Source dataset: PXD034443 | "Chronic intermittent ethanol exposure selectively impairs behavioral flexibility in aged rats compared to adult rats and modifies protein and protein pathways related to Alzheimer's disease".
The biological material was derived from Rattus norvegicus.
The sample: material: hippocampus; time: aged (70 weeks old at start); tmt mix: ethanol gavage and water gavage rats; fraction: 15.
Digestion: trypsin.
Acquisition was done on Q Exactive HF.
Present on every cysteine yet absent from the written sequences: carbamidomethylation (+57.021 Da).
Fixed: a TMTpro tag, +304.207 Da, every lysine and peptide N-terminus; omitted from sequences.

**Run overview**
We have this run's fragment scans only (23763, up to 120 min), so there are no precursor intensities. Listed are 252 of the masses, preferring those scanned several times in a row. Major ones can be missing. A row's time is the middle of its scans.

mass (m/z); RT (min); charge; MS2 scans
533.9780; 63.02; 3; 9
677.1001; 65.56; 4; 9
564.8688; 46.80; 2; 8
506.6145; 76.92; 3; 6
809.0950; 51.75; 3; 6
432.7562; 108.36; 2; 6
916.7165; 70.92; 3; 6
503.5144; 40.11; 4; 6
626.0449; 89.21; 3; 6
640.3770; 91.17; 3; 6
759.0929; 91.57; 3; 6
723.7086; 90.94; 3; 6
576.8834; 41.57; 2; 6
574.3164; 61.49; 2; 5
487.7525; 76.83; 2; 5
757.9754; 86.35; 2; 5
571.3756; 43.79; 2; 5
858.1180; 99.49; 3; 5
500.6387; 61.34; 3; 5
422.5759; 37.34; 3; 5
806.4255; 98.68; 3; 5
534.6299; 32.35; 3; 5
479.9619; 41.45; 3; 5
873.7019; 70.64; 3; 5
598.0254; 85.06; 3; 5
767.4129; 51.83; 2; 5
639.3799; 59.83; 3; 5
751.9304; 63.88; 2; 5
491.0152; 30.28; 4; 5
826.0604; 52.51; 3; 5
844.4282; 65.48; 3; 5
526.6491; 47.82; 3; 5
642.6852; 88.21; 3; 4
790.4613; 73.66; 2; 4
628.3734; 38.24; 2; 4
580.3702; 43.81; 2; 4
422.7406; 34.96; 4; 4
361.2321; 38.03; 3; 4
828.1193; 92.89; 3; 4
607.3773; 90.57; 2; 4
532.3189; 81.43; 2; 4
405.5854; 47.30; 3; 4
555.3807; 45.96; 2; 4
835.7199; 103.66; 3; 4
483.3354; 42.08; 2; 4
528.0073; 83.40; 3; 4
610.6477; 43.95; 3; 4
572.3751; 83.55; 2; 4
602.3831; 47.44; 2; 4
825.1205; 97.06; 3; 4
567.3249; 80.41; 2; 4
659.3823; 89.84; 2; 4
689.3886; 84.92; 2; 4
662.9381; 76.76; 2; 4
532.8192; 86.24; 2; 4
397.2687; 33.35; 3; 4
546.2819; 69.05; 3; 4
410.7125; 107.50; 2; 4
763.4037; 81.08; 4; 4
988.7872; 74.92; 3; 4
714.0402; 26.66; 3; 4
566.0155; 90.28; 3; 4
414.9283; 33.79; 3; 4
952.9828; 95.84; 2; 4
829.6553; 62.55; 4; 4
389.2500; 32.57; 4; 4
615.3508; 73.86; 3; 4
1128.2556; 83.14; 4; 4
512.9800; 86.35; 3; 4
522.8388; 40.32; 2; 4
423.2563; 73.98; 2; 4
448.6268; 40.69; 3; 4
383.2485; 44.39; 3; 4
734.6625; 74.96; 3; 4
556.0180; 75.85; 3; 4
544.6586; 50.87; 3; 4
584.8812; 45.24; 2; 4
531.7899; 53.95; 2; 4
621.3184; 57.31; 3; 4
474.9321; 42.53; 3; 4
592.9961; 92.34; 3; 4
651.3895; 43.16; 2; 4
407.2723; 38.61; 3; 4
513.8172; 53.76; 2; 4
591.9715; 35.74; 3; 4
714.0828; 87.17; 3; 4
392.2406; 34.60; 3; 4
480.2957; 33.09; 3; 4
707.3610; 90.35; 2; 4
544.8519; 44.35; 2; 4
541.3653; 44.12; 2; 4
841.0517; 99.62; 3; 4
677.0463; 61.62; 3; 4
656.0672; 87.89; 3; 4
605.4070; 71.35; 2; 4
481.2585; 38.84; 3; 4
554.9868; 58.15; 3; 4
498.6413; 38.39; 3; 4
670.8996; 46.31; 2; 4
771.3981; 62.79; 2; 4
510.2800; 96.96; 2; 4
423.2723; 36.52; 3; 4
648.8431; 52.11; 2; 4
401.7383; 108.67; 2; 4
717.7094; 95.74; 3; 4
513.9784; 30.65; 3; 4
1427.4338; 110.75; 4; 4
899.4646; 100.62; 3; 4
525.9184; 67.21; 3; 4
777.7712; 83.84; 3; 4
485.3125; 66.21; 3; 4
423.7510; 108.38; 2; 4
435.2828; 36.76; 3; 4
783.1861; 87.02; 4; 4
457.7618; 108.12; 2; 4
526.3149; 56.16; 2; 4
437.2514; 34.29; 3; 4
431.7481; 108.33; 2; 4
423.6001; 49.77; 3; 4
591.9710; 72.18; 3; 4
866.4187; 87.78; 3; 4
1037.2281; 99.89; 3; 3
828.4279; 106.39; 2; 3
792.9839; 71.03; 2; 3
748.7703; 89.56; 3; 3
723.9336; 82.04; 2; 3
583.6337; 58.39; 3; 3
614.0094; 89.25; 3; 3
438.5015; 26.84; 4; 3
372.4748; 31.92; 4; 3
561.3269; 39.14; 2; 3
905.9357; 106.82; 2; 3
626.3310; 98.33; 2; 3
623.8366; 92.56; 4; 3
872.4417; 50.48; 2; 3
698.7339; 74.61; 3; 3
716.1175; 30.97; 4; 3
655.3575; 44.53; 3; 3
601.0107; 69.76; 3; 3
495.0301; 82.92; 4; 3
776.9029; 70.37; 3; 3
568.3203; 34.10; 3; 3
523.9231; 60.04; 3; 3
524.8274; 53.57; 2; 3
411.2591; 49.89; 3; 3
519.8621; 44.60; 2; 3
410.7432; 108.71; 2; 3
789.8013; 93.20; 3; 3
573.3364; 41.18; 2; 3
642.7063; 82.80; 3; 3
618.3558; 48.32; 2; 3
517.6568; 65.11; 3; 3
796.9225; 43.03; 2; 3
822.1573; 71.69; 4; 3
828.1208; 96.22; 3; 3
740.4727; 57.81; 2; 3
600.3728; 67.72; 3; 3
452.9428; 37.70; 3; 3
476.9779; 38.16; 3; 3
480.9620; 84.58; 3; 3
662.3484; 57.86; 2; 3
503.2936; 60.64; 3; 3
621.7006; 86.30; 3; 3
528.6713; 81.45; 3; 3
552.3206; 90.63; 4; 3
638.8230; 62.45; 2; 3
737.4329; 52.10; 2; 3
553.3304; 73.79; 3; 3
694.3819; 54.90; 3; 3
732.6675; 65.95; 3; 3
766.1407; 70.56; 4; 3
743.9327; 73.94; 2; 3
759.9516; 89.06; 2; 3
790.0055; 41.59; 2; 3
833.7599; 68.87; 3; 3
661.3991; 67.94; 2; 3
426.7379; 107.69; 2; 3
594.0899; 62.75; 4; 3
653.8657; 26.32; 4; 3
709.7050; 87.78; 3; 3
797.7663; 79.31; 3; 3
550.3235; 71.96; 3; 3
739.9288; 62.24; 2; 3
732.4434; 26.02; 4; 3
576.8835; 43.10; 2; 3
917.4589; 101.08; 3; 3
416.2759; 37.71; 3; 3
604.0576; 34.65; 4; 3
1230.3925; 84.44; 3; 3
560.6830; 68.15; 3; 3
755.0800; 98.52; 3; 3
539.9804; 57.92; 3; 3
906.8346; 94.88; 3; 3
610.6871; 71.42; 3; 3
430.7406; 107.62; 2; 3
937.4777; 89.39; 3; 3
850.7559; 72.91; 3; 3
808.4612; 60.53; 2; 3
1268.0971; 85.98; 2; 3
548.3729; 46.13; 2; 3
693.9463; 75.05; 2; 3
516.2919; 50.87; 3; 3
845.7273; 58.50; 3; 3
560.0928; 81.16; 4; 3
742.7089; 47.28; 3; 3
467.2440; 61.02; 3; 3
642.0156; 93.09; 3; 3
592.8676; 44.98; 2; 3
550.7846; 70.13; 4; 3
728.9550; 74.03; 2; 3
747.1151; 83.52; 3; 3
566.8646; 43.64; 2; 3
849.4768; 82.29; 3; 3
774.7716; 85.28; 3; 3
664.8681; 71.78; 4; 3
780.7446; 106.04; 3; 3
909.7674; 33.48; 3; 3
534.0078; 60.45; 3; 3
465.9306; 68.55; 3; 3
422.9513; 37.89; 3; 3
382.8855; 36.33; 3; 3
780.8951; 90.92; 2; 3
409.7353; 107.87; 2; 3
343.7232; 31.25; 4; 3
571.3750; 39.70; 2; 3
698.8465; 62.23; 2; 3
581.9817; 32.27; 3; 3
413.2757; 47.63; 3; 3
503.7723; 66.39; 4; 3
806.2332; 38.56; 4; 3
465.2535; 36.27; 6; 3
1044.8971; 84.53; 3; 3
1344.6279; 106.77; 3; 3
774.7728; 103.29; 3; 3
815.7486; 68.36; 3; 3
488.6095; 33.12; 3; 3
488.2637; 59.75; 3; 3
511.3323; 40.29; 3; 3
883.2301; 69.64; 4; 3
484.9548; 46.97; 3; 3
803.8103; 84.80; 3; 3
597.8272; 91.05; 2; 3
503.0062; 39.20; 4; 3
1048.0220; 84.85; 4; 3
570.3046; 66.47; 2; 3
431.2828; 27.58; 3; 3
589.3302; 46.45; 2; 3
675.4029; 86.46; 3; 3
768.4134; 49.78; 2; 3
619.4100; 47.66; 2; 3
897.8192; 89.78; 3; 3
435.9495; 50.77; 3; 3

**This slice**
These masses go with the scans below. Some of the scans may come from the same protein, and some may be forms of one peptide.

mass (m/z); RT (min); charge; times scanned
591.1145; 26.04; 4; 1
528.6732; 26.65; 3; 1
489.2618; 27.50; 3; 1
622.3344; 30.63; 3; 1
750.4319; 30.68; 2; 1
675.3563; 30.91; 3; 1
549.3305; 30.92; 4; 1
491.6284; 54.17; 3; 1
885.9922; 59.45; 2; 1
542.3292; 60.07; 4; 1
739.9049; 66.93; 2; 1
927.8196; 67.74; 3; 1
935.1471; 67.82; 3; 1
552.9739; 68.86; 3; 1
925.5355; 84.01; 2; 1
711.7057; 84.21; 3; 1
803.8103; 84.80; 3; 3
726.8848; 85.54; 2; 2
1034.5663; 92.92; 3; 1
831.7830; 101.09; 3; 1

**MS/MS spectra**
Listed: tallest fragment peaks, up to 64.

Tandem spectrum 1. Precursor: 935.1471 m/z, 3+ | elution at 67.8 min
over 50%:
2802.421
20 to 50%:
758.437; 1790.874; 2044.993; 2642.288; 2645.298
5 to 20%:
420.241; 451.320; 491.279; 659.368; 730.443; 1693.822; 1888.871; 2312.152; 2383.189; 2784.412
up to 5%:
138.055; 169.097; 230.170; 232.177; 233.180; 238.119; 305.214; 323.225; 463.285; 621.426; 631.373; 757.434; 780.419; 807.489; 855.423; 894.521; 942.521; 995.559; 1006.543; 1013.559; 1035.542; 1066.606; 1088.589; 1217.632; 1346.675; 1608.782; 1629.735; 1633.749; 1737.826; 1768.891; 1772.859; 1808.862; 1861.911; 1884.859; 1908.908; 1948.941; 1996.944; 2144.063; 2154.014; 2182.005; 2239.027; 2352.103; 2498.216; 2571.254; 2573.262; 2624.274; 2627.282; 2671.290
Call: DAPAVPSAPPSYEEATSGEGLK and a sodium ion in place of a proton (+21.982 Da), position not fixed by the fragments
Confidence: probable, 90%
Could also be: none in contention
Ions assigned: 305.21 is tag ion | 420.24 is b1 | 451.32 is y1 | 463.29 is a2 | 491.28 is b2 | 621.43 is y3 | 631.37 is a4 | 659.37 is b4 | 730.44 is a5 | 758.44 is b5 | 807.49 is y5 | 894.52 is y6 | 942.52 is b7 | 1013.56 is b8 | 1066.61 is y8 | 1346.68 is y10 | 1608.78 is b13 | 1693.82 is y13 | 1737.83 is b14 | 1772.86 is y14-H2O | 1790.87 is y14 | 1808.86 is b15 | 1861.91 is y15 | 1948.94 is y16 | 1996.94 is b17

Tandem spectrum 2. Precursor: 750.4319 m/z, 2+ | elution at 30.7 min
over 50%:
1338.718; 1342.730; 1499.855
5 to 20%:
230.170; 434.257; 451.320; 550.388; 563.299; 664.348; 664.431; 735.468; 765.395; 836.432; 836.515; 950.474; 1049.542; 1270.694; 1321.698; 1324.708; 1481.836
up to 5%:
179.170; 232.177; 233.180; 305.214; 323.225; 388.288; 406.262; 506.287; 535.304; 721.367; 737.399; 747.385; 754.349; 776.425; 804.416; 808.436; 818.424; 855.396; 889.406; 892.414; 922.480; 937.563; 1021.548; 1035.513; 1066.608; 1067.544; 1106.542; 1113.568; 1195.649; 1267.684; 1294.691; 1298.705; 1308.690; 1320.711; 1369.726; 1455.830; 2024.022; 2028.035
Call: EETTANVK
Confidence: confident, 99%
Could also be: none in contention
Ions assigned: 305.21 is tag ion | 406.26 is a1 | 434.26 is b1 | 451.32 is y1 | 535.30 is a2 | 550.39 is y2 | 563.30 is b2 | 664.35 is b3 | 664.43 is y3 | 735.47 is y4 | 737.40 is a4 | 747.39 is b4-H2O | 765.40 is b4 | 808.44 is a5 | 818.42 is b5-H2O | 836.43 is b5 | 836.52 is y5 | 922.48 is a6 | 937.56 is y6 | 950.47 is b6 | 1021.55 is a7 | 1049.54 is b7 | 1066.61 is y7 | 1499.86 is prec

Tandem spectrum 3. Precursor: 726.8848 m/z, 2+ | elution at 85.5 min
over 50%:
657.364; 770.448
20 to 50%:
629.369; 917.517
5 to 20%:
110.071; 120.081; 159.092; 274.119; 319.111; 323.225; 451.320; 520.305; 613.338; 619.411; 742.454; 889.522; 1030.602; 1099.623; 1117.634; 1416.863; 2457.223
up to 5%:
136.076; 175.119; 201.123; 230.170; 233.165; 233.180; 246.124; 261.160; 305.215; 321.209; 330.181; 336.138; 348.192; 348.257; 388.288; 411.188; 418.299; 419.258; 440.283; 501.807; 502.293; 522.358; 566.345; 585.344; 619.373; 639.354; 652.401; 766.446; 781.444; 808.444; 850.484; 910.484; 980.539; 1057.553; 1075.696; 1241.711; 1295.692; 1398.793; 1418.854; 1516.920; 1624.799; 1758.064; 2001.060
Call: NTHIFISWM
Confidence: confident, 99%
Could also be: none in contention
Ions assigned: 110.07 is immonium H | 120.08 is immonium F | 159.09 is immonium W | 201.12 is int(IS) | 233.17 is int(IF-CO) | 246.12 is int(SW-CO) | 261.16 is int(IF) | 274.12 is int(SW) | 305.22 is tag ion | 330.18 is int(FIS-H2O) | 336.14 is y2 | 348.19 is int(FIS) | 419.26 is b1 | 502.29 is b2-H2O | 520.31 is b2 | 629.37 is a3 | 639.35 is b3-H2O | 657.36 is b3 | 742.45 is a4 | 770.45 is b4 | 889.52 is a5 | 917.52 is b5 | 1030.60 is b6 | 1099.62 is b7-H2O | 1117.63 is b7

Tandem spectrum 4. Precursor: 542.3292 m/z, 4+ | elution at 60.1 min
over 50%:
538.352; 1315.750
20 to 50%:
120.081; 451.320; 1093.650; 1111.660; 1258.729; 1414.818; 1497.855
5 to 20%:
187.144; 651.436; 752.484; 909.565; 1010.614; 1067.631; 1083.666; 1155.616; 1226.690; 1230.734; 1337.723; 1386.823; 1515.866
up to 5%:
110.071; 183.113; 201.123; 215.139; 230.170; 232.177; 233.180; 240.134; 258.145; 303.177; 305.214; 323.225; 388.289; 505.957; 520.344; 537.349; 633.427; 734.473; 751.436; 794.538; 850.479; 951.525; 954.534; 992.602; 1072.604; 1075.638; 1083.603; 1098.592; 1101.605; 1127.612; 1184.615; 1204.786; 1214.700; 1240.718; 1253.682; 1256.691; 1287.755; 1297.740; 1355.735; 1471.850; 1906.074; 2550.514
Call: GKDTTFGVTLSK
Confidence: confident, 99%
Could also be: none in contention
Ions assigned: 120.08 is immonium F | 183.11 is int(VT-H2O) | 187.14 is int(TL-CO) | 201.12 is int(VT) | 215.14 is int(TL) | 240.13 is int(GVT-H2O) | 258.15 is int(GVT) | 305.21 is tag ion | 451.32 is y1 | 520.34 is y2-H2O | 538.35 is y2 | 633.43 is y3-H2O | 651.44 is y3 | 734.47 is y4-H2O | 752.48 is y4 | 794.54 is b2 | 909.57 is b3 | 992.60 is b4-H2O | 1010.61 is b4 | 1083.67 is a5 | 1093.65 is b5-H2O | 1111.66 is b5 | 1230.73 is a6 | 1240.72 is b6-H2O | 1258.73 is b6 | 1287.76 is a7 | 1297.74 is b7-H2O | 1315.75 is b7 | 1355.74 is y10-NH3 | 1386.82 is a8 | 1414.82 is b8 | 1497.86 is b9-H2O | 1515.87 is b9

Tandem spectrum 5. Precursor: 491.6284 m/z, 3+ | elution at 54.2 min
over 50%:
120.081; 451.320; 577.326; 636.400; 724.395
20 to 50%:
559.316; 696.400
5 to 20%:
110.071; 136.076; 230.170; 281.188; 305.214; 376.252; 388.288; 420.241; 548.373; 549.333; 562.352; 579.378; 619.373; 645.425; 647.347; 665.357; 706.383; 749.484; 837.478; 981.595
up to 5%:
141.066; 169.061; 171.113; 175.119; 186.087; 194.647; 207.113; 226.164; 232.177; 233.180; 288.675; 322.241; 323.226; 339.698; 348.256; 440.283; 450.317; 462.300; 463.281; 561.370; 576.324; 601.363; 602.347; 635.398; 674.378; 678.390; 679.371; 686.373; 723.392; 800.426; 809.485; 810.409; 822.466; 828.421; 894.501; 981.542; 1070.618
Call: ANSFLGQK
Confidence: confident, 99%
Could also be: none in contention
Ions assigned: 120.08 is immonium F | 171.11 is int(LG) | 186.09 is int(GQ) | 226.16 is y1++ | 305.21 is tag ion | 348.26 is a1 | 376.25 is b1 | 451.32 is y1 | 462.30 is a2 | 549.33 is a3 | 559.32 is b3-H2O | 561.37 is y2-H2O | 562.35 is y2-NH3 | 577.33 is b3 | 579.38 is y2 | 619.37 is y3-NH3 | 636.40 is y3 | 696.40 is a4 | 706.38 is b4-H2O | 724.40 is b4 | 749.48 is y4 | 809.49 is a5 | 837.48 is b5 | 894.50 is b6

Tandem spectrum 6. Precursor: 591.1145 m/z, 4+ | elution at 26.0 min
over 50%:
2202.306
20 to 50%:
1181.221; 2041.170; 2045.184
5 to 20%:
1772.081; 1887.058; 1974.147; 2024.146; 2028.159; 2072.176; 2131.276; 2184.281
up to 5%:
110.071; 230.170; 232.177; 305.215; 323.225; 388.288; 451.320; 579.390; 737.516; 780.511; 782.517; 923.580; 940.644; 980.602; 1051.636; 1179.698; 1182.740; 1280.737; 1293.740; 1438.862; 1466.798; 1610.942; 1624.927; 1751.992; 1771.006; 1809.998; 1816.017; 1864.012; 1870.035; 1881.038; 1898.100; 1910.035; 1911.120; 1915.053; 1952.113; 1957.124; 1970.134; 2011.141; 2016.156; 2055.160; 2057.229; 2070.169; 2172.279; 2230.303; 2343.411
Call: KGEGAQNQGKK
Confidence: probable, 90%
Could also be: none in contention
Ions assigned: 305.22 is tag ion | 451.32 is y1 | 737.52 is b1 | 923.58 is b3 | 940.64 is y3 | 980.60 is b4 | 1051.64 is b5 | 1179.70 is b6 | 1181.22 is prec++ | 1182.74 is y5 | 1293.74 is b7 | 1438.86 is y8 | 1624.93 is y10 | 1911.12 is b10

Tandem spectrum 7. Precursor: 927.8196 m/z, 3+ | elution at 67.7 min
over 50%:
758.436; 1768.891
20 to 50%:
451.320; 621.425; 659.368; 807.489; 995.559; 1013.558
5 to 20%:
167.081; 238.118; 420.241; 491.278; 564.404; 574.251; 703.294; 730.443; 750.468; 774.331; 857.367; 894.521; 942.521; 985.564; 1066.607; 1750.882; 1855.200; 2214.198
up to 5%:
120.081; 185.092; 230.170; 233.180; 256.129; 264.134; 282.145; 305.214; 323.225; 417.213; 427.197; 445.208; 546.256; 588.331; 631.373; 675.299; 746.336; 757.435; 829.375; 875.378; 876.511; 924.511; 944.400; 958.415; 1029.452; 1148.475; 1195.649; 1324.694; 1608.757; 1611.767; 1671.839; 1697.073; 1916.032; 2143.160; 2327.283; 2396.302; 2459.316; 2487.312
Compared with scan 1, the neutral mass is about 21.98 Da lighter. Recurring here: scan 1's b5, b7, b8, y1, y3, y5, y6 and y8. Shifted by that mass: that scan's y10 to 1324.69, y13 to 1671.84, y14 to 1768.89.
Call: DAPAVPSAPPSYEEATSGEGLK
Confidence: confident, 99%
Could also be: none in contention
Ions assigned: 167.08 is int(PS-H2O) | 185.09 is int(PS) | 238.12 is int(PSA-H2O) | 256.13 is int(PSA) | 264.13 is int(PPS-H2O) | 282.15 is int(PPS) | 305.21 is tag ion | 420.24 is b1 | 445.21 is int(PPSY) | 451.32 is y1 | 491.28 is b2 | 564.40 is y2 | 574.25 is int(PPSYE) | 588.33 is b3 | 621.43 is y3 | 631.37 is a4 | 659.37 is b4 | 703.29 is int(PPSYEE) | 730.44 is a5 | 750.47 is y4 | 758.44 is b5 | 807.49 is y5 | 876.51 is y6-H2O | 894.52 is y6 | 924.51 is b7-H2O | 942.52 is b7 | 985.56 is a8 | 1013.56 is b8 | 1066.61 is y8 | 1195.65 is y9 | 1324.69 is y10 | 1671.84 is y13 | 1750.88 is y14-H2O | 1768.89 is y14

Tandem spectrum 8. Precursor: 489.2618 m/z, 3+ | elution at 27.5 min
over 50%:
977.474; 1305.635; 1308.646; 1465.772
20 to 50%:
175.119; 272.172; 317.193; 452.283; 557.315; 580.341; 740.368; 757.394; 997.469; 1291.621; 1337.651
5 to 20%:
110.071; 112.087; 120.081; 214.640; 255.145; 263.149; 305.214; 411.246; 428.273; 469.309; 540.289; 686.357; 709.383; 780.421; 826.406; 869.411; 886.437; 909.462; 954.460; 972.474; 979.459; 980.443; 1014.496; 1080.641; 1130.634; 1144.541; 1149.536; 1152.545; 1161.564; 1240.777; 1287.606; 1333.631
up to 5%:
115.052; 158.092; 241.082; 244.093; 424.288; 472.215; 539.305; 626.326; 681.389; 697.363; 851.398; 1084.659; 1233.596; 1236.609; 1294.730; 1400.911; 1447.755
Call: FQEAEERPR
Confidence: confident, 99%
Could also be: none in contention
Ions assigned: 112.09 is immonium R-NH3 | 120.08 is immonium F | 158.09 is y1-NH3 | 175.12 is y1 | 214.64 is y3++ | 255.15 is y2-NH3 | 272.17 is y2 | 305.21 is tag ion | 411.25 is y3-NH3 | 424.29 is a1 | 428.27 is y3 | 452.28 is b1 | 539.31 is y4-H2O | 540.29 is y4-NH3 | 557.32 is y4 | 580.34 is b2 | 681.39 is a3 | 686.36 is y5 | 709.38 is b3 | 740.37 is y6-NH3 | 757.39 is y6 | 780.42 is b4 | 869.41 is y7-NH3 | 886.44 is y7 | 909.46 is b5 | 997.47 is y8-NH3 | 1014.50 is y8 | 1465.77 is prec

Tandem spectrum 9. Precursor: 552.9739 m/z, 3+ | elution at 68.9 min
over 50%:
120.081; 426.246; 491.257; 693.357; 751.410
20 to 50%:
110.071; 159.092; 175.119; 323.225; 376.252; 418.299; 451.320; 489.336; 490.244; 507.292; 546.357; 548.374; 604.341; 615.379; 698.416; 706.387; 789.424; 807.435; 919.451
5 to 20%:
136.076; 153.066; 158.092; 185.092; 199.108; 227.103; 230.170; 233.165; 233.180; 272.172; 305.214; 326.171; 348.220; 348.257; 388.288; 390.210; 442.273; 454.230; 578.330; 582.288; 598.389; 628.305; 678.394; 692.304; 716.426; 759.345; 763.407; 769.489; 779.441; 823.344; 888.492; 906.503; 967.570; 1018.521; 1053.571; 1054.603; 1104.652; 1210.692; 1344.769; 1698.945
Call: LAGCTVFITGASR
Confidence: confident, 99%
Could also be: none in contention
Ions assigned: 120.08 is immonium F | 158.09 is y1-NH3 | 175.12 is y1 | 305.21 is tag ion | 390.21 is y4 | 418.30 is b1 | 489.34 is b2 | 491.26 is y5 | 546.36 is b3 | 604.34 is y6 | 678.39 is a4 | 706.39 is b4 | 751.41 is y7 | 779.44 is a5 | 789.42 is b5-H2O | 807.44 is b5 | 888.49 is b6-H2O | 906.50 is b6 | 1053.57 is b7

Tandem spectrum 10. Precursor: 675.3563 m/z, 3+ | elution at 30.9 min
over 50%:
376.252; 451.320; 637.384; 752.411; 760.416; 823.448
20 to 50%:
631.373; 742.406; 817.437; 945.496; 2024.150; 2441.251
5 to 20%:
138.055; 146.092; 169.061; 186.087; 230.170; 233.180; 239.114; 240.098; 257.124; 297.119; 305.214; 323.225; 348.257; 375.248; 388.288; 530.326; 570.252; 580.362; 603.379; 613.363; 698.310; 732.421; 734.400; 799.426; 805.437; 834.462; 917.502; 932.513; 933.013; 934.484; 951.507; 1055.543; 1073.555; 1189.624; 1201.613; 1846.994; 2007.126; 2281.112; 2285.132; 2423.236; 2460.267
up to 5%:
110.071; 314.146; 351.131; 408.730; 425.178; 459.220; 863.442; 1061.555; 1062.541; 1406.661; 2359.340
Call: APGTEGQQQAN(+0.98)GEK
Confidence: confident, 99%
Could also be: none in contention
Ions assigned: 186.09 is int(GQ) | 257.12 is int(QQ) | 305.21 is tag ion | 314.15 is int(GQQ) | 348.26 is a1 | 376.25 is b1 | 451.32 is y1 | 530.33 is b3 | 570.25 is int(PGTEGQ) | 580.36 is y2 | 603.38 is a4 | 613.36 is b4-H2O | 631.37 is b4 | 637.38 is y3 | 732.42 is a5 | 734.40 is y4-H2O | 742.41 is b5-H2O | 752.41 is y4 | 760.42 is b5 | 799.43 is b6-H2O | 805.44 is y5-H2O | 817.44 is b6 | 823.45 is y5 | 917.50 is a7 | 934.48 is y6-NH3 | 945.50 is b7 | 951.51 is y6 | 1055.54 is b8-H2O | 1061.56 is y7-H2O | 1062.54 is y7-NH3 | 1073.56 is b8 | 1189.62 is y8-H2O | 1201.61 is b9

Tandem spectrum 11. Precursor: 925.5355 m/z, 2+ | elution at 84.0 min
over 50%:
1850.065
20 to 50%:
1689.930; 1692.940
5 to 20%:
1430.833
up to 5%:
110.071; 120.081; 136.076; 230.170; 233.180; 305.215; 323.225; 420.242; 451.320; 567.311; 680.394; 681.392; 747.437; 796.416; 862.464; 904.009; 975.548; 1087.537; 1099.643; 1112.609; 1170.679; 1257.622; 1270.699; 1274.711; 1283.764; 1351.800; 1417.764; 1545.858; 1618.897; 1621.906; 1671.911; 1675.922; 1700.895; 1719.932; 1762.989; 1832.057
Call: unidentified

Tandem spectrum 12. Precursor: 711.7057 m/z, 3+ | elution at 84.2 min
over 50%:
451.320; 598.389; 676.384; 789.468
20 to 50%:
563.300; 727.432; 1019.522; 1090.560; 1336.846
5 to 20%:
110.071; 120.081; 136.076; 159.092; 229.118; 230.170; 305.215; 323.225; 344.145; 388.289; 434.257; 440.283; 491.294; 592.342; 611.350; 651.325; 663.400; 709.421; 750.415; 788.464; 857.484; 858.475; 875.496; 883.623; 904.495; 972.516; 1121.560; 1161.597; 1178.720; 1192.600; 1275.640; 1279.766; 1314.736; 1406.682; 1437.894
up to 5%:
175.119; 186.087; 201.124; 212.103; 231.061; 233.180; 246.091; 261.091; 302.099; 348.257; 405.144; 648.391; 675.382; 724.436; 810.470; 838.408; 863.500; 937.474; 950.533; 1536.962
Call: EELLDDAANMEFK
Confidence: confident, 99%
Could also be: none in contention
Ions assigned: 120.08 is immonium F | 186.09 is int(AN) | 201.12 is int(LD-CO) | 229.12 is int(LD) | 231.06 is int(DD) | 246.09 is int(NM) | 261.09 is int(ME) | 302.10 is int(DDA) | 305.22 is tag ion | 344.15 is int(LDD) | 434.26 is b1 | 451.32 is y1 | 563.30 is b2 | 598.39 is y2 | 648.39 is a3 | 676.38 is b3 | 709.42 is y3-H2O | 727.43 is y3 | 789.47 is b4 | 858.48 is y4 | 904.50 is b5 | 972.52 is y5 | 1019.52 is b6 | 1090.56 is b7 | 1161.60 is b8 | 1275.64 is b9 | 1406.68 is b10

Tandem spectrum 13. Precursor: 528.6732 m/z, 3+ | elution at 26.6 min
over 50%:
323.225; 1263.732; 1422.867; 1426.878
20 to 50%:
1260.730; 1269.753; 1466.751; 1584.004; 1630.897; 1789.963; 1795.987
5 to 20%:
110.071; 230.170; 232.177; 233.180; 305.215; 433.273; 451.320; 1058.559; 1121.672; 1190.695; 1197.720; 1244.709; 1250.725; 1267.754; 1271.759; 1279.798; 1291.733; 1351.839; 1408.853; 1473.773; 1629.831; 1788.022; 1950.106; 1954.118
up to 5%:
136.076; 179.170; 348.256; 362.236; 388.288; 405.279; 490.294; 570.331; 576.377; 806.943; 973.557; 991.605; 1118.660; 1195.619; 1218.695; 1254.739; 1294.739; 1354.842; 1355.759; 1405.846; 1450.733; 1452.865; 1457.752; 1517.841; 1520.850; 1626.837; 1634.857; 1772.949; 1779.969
Call: GAGPNKK
Confidence: probable, 90%
Could also be: none in contention
Ions assigned: 305.22 is tag ion | 362.24 is b1 | 405.28 is a2 | 433.27 is b2 | 451.32 is y1 | 490.29 is b3 | 576.38 is y5++ | 1584.00 is prec

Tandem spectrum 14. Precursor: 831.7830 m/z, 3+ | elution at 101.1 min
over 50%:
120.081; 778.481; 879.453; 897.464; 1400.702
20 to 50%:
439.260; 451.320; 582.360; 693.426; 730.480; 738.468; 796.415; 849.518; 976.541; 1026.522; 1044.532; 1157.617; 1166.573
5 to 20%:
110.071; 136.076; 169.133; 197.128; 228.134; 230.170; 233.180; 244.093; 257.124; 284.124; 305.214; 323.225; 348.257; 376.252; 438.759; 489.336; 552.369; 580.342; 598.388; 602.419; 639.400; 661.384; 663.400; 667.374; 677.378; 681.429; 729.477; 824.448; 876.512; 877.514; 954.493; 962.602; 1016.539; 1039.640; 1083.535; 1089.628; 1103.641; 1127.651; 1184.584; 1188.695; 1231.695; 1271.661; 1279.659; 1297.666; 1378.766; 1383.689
Call: AGFSETFLNEMIAPVMK
Confidence: confident, 99%
Could also be: none in contention
Ions assigned: 120.08 is immonium F | 169.13 is int(PV-CO) | 197.13 is int(PV) | 228.13 is int(LN) | 244.09 is int(NE) | 305.21 is tag ion | 348.26 is a1 | 376.25 is b1 | 451.32 is y1 | 580.34 is b3 | 582.36 is y2 | 667.37 is b4 | 681.43 is y3 | 778.48 is y4 | 796.42 is b5 | 849.52 is y5 | 879.45 is b6-H2O | 897.46 is b6 | 962.60 is y6 | 1016.54 is a7 | 1026.52 is b7-H2O | 1044.53 is b7 | 1157.62 is b8 | 1271.66 is b9 | 1400.70 is b10
Apparently also in the isolation window: VGESFEETLEETVVSTK, charge 3, m/z 831.45; its peaks: 552.37 is y2 | 639.40 is y3 | 677.38 is b4 | 738.47 is y4 | 824.45 is b5

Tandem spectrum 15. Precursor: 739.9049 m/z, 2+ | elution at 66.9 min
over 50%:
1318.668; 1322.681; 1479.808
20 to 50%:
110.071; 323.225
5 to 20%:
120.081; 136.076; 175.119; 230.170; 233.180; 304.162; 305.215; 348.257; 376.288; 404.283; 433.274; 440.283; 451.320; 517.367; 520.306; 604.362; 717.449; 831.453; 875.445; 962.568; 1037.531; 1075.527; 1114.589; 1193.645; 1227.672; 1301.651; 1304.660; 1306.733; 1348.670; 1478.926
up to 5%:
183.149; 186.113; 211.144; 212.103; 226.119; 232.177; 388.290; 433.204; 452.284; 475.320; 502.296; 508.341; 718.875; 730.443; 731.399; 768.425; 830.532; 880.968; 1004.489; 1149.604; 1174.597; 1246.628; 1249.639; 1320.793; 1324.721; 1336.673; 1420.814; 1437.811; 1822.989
Call: VAELLSEEER
Confidence: probable, 90%
Could also be: none in contention
Ions assigned: 175.12 is y1 | 304.16 is y2 | 305.22 is tag ion | 376.29 is a1 | 404.28 is b1 | 433.20 is y3 | 475.32 is b2 | 604.36 is b3 | 717.45 is b4 | 731.40 is prec-NH3++ | 830.53 is b5 | 875.45 is y7 | 1004.49 is y8 | 1075.53 is y9

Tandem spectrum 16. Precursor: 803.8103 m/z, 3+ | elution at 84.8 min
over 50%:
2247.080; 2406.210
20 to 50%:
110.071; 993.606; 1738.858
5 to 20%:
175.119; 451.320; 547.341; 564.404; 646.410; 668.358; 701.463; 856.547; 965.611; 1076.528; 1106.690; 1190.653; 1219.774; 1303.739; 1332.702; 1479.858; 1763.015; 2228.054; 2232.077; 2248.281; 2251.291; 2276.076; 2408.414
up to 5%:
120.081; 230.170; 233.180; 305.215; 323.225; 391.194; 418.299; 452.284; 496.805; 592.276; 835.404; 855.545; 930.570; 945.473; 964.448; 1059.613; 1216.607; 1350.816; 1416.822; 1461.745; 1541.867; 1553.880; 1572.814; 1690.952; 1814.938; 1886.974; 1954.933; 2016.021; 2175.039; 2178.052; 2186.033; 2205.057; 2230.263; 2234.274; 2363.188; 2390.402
Call: IEVPLHLLMEQTHLK
Confidence: confident, 99%
Could also be: none in contention
Ions assigned: 110.07 is immonium H | 305.22 is tag ion | 418.30 is b1 | 451.32 is y1 | 547.34 is b2 | 564.40 is y2 | 646.41 is b3 | 701.46 is y3 | 856.55 is b5 | 930.57 is y5 | 965.61 is a6 | 993.61 is b6 | 1059.61 is y6 | 1106.69 is b7 | 1190.65 is y7 | 1219.77 is b8 | 1303.74 is y8 | 1350.82 is b9 | 1416.82 is y9 | 1479.86 is b10 | 1553.88 is y10 | 1690.95 is b12-H2O

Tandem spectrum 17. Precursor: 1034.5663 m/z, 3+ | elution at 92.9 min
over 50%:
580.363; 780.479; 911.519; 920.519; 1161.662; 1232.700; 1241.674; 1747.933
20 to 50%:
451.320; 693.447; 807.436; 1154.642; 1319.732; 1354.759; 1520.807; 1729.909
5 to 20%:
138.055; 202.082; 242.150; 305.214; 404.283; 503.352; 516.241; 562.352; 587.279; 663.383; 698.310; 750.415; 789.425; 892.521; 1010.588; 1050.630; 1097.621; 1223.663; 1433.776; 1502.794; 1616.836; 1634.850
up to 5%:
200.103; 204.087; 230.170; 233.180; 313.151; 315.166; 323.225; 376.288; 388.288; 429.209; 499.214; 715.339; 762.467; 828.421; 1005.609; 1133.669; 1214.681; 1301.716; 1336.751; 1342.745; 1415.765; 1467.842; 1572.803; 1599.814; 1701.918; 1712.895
Call: VVCSGLLQASNSNLISGSVMSIEK
Confidence: confident, 99%
Could also be: none in contention
Ions assigned: 200.10 is int(QA) | 202.08 is int(SN) | 242.15 is int(LQ) | 305.21 is tag ion | 315.17 is int(SNL) | 376.29 is a1 | 404.28 is b1 | 429.21 is int(NSNL) | 451.32 is y1 | 503.35 is b2 | 562.35 is y2-H2O | 580.36 is y2 | 663.38 is b3 | 693.45 is y3 | 750.42 is b4 | 762.47 is y4-H2O | 780.48 is y4 | 789.43 is b5-H2O | 807.44 is b5 | 892.52 is a6 | 911.52 is y5 | 920.52 is b6 | 1010.59 is y6 | 1097.62 is y7 | 1133.67 is a8 | 1154.64 is y8 | 1161.66 is b8 | 1214.68 is b9-H2O | 1223.66 is y9-H2O | 1232.70 is b9 | 1241.67 is y9 | 1301.72 is b10-H2O | 1319.73 is b10 | 1336.75 is y10-H2O | 1354.76 is y10 | 1415.77 is b11-H2O | 1433.78 is b11 | 1467.84 is y11 | 1502.79 is b12-H2O | 1520.81 is b12 | 1616.84 is b13-H2O | 1634.85 is b13 | 1729.91 is b14-H2O | 1747.93 is b14

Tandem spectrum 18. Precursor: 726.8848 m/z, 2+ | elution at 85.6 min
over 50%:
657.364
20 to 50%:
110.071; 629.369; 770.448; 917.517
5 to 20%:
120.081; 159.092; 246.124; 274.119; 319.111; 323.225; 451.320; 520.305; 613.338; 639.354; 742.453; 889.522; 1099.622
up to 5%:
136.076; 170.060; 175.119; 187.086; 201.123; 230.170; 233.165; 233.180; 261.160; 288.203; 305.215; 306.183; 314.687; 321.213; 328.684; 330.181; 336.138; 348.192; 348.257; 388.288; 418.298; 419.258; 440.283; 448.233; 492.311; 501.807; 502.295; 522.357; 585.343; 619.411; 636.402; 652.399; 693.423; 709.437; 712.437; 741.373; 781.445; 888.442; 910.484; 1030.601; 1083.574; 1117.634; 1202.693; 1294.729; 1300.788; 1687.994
Same precursor as scan 3 and at about the same time. Shared peaks include that scan's b1, b2, b3, b4, b5, b6, b7 and y2.
Call: NTHIFISWM
Confidence: confident, 99%
Could also be: none in contention
Ions assigned: 110.07 is immonium H | 120.08 is immonium F | 159.09 is immonium W | 201.12 is int(IS) | 233.17 is int(IF-CO) | 246.12 is int(SW-CO) | 261.16 is int(IF) | 274.12 is int(SW) | 305.22 is tag ion | 330.18 is int(FIS-H2O) | 336.14 is y2 | 348.19 is int(FIS) | 419.26 is b1 | 492.31 is a2 | 502.30 is b2-H2O | 520.31 is b2 | 629.37 is a3 | 639.35 is b3-H2O | 657.36 is b3 | 742.45 is a4 | 770.45 is b4 | 889.52 is a5 | 917.52 is b5 | 1030.60 is b6 | 1099.62 is b7-H2O | 1117.63 is b7

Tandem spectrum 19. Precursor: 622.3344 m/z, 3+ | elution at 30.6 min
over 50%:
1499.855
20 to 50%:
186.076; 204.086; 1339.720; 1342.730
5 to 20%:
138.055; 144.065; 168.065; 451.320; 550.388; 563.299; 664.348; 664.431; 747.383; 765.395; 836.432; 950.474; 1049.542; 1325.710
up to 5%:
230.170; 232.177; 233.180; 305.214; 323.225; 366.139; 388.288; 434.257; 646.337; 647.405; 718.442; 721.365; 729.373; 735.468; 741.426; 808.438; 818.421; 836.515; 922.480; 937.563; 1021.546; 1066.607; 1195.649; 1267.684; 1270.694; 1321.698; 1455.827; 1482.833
Call: EETTANVK plus O-linked sugar of composition HexNAc1Hex1 (+365.132 Da), site not determined
Confidence: probable, 90%
Could also be: none in contention
Ions assigned: 138.06 is oxonium HexNAc fragment | 144.07 is oxonium HexNAc fragment | 168.07 is oxonium HexNAc-2H2O | 186.08 is oxonium HexNAc-H2O | 204.09 is oxonium HexNAc | 305.21 is tag ion | 366.14 is oxonium HexHexNAc | 434.26 is b1 | 451.32 is y1 | 550.39 is y2 | 563.30 is b2 | 646.34 is b3-H2O | 647.41 is y3-NH3 | 664.35 is b3 | 664.43 is y3 | 718.44 is y4-NH3 | 735.47 is y4 | 747.38 is b4-H2O | 765.40 is b4 | 808.44 is a5 | 818.42 is b5-H2O | 836.43 is b5 | 836.52 is y5 | 922.48 is a6 | 937.56 is y6 | 950.47 is b6 | 1021.55 is a7 | 1049.54 is b7 | 1066.61 is y7 | 1499.86 is Y0

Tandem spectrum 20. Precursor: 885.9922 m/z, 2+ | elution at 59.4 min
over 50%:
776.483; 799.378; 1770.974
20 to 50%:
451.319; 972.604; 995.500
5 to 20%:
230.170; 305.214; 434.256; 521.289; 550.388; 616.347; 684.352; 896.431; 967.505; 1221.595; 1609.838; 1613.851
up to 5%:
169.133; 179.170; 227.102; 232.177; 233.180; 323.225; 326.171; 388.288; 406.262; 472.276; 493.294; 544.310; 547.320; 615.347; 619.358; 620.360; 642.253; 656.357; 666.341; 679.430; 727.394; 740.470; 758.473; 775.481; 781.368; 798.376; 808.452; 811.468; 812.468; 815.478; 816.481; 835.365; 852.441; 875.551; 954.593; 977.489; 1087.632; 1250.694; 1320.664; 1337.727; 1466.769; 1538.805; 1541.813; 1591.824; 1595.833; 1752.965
Call: ESYDPVPEVK
Confidence: confident, 99%
Could also be: none in contention
Ions assigned: 227.10 is int(PE) | 305.21 is tag ion | 326.17 is int(VPE) | 406.26 is a1 | 434.26 is b1 | 451.32 is y1 | 493.29 is a2 | 521.29 is b2 | 550.39 is y2 | 656.36 is a3 | 666.34 is b3-H2O | 679.43 is y3 | 684.35 is b3 | 758.47 is y4-H2O | 776.48 is y4 | 781.37 is b4-H2O | 799.38 is b4 | 875.55 is y5 | 896.43 is b5 | 954.59 is y6-H2O | 967.51 is a6 | 972.60 is y6 | 977.49 is b6-H2O | 995.50 is b6 | 1087.63 is y7 | 1221.60 is b8 | 1250.69 is y8 | 1320.66 is b9 | 1337.73 is y9 | 1770.97 is prec

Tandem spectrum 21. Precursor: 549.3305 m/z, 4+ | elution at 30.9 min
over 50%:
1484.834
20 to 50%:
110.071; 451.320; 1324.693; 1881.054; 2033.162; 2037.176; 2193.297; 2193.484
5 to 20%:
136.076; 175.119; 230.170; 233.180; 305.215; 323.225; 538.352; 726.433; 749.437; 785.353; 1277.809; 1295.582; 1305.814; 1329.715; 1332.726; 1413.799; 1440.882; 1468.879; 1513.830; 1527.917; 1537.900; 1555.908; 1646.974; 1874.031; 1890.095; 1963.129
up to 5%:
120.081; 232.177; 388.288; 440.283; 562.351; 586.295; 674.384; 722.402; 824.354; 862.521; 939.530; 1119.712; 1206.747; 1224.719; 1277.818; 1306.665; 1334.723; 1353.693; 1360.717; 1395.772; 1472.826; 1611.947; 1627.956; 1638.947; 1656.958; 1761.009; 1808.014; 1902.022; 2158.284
Call: KRPESVYSTSK
Confidence: confident, 99%
Could also be: none in contention
Ions assigned: 136.08 is immonium Y | 305.22 is tag ion | 451.32 is y1 | 538.35 is y2 | 726.43 is y4 | 1119.71 is b4 | 1206.75 is b5 | 1277.82 is a6 | 1305.81 is b6 | 1440.88 is a7 | 1468.88 is b7 | 1527.92 is a8 | 1537.90 is b8-H2O | 1555.91 is b8 | 1638.95 is b9-H2O | 1656.96 is b9

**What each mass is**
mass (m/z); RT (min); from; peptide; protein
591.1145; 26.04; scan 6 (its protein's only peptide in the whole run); KGEGAQNQGKK; Rrbp1 (rests on one peptide)
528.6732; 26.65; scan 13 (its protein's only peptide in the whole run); GAGPNKK; Strbp (rests on one peptide)
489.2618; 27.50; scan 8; FQEAEERPR; Hsph1
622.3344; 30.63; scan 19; EETTANVK with O-linked sugar of composition HexNAc1Hex1 (+365.132 Da) (unlocalised); Omg
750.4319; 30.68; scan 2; EETTANVK; Omg
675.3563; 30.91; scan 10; APGTEGQQQAN(+0.98)GEK; Faim2
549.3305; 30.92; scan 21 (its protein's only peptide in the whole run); KRPESVYSTSK; Dll1 (rests on one peptide)
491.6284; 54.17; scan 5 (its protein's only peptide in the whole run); ANSFLGQK; C4 (rests on one peptide)
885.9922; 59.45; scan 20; ESYDPVPEVK; Hsdl2
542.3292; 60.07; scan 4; GKDTTFGVTLSK; Omg
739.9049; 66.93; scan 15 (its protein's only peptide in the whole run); VAELLSEEER; Jakmip3 (rests on one peptide)
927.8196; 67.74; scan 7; DAPAVPSAPPSYEEATSGEGLK; Faim2
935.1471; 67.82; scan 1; DAPAVPSAPPSYEEATSGEGLK and a sodium ion in place of a proton (+21.982 Da), position not fixed by the fragments; Faim2
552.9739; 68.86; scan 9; LAGCTVFITGASR; Hsdl2
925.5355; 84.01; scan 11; unknown; -
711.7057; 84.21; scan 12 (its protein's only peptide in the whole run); EELLDDAANMEFK; Dstyk (rests on one peptide)
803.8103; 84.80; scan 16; IEVPLHLLMEQTHLK; Hsph1
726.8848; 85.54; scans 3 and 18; NTHIFISWM; Slc25a5
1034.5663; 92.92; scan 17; VVCSGLLQASNSNLISGSVMSIEK; Pcyox1
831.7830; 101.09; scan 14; AGFSETFLNEMIAPVMK; Pcyox1

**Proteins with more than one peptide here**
- Scans 1, 7 and 10: 2 peptides of Protein lifeguard 2 (Faim2, O88407). These scans cover residues 12-25 and 27-48 of its 316 residues.
- Scans 2, 4 and 19: 2 peptides of Oligodendrocyte-myelin glycoprotein (Omg, F7EYB9). These scans cover residues 312-323 and 408-415 of its 443 residues.
- Scans 8 and 16: 2 peptides of Heat shock protein 105 kDa (Hsph1, Q66HA8). These scans cover residues 317-331 and 707-715 of its 858 residues.
- Scans 9 and 20: 2 peptides of Hydroxysteroid dehydrogenase-like protein 2 (Hsdl2, Q4V8F9). These scans cover residues 8-20 and 286-295 of its 524 residues.
- Scans 14 and 17: 2 peptides of Prenylcysteine oxidase 1 (Pcyox1, Q99ML5). These scans cover residues 206-222 and 256-279 of its 504 residues.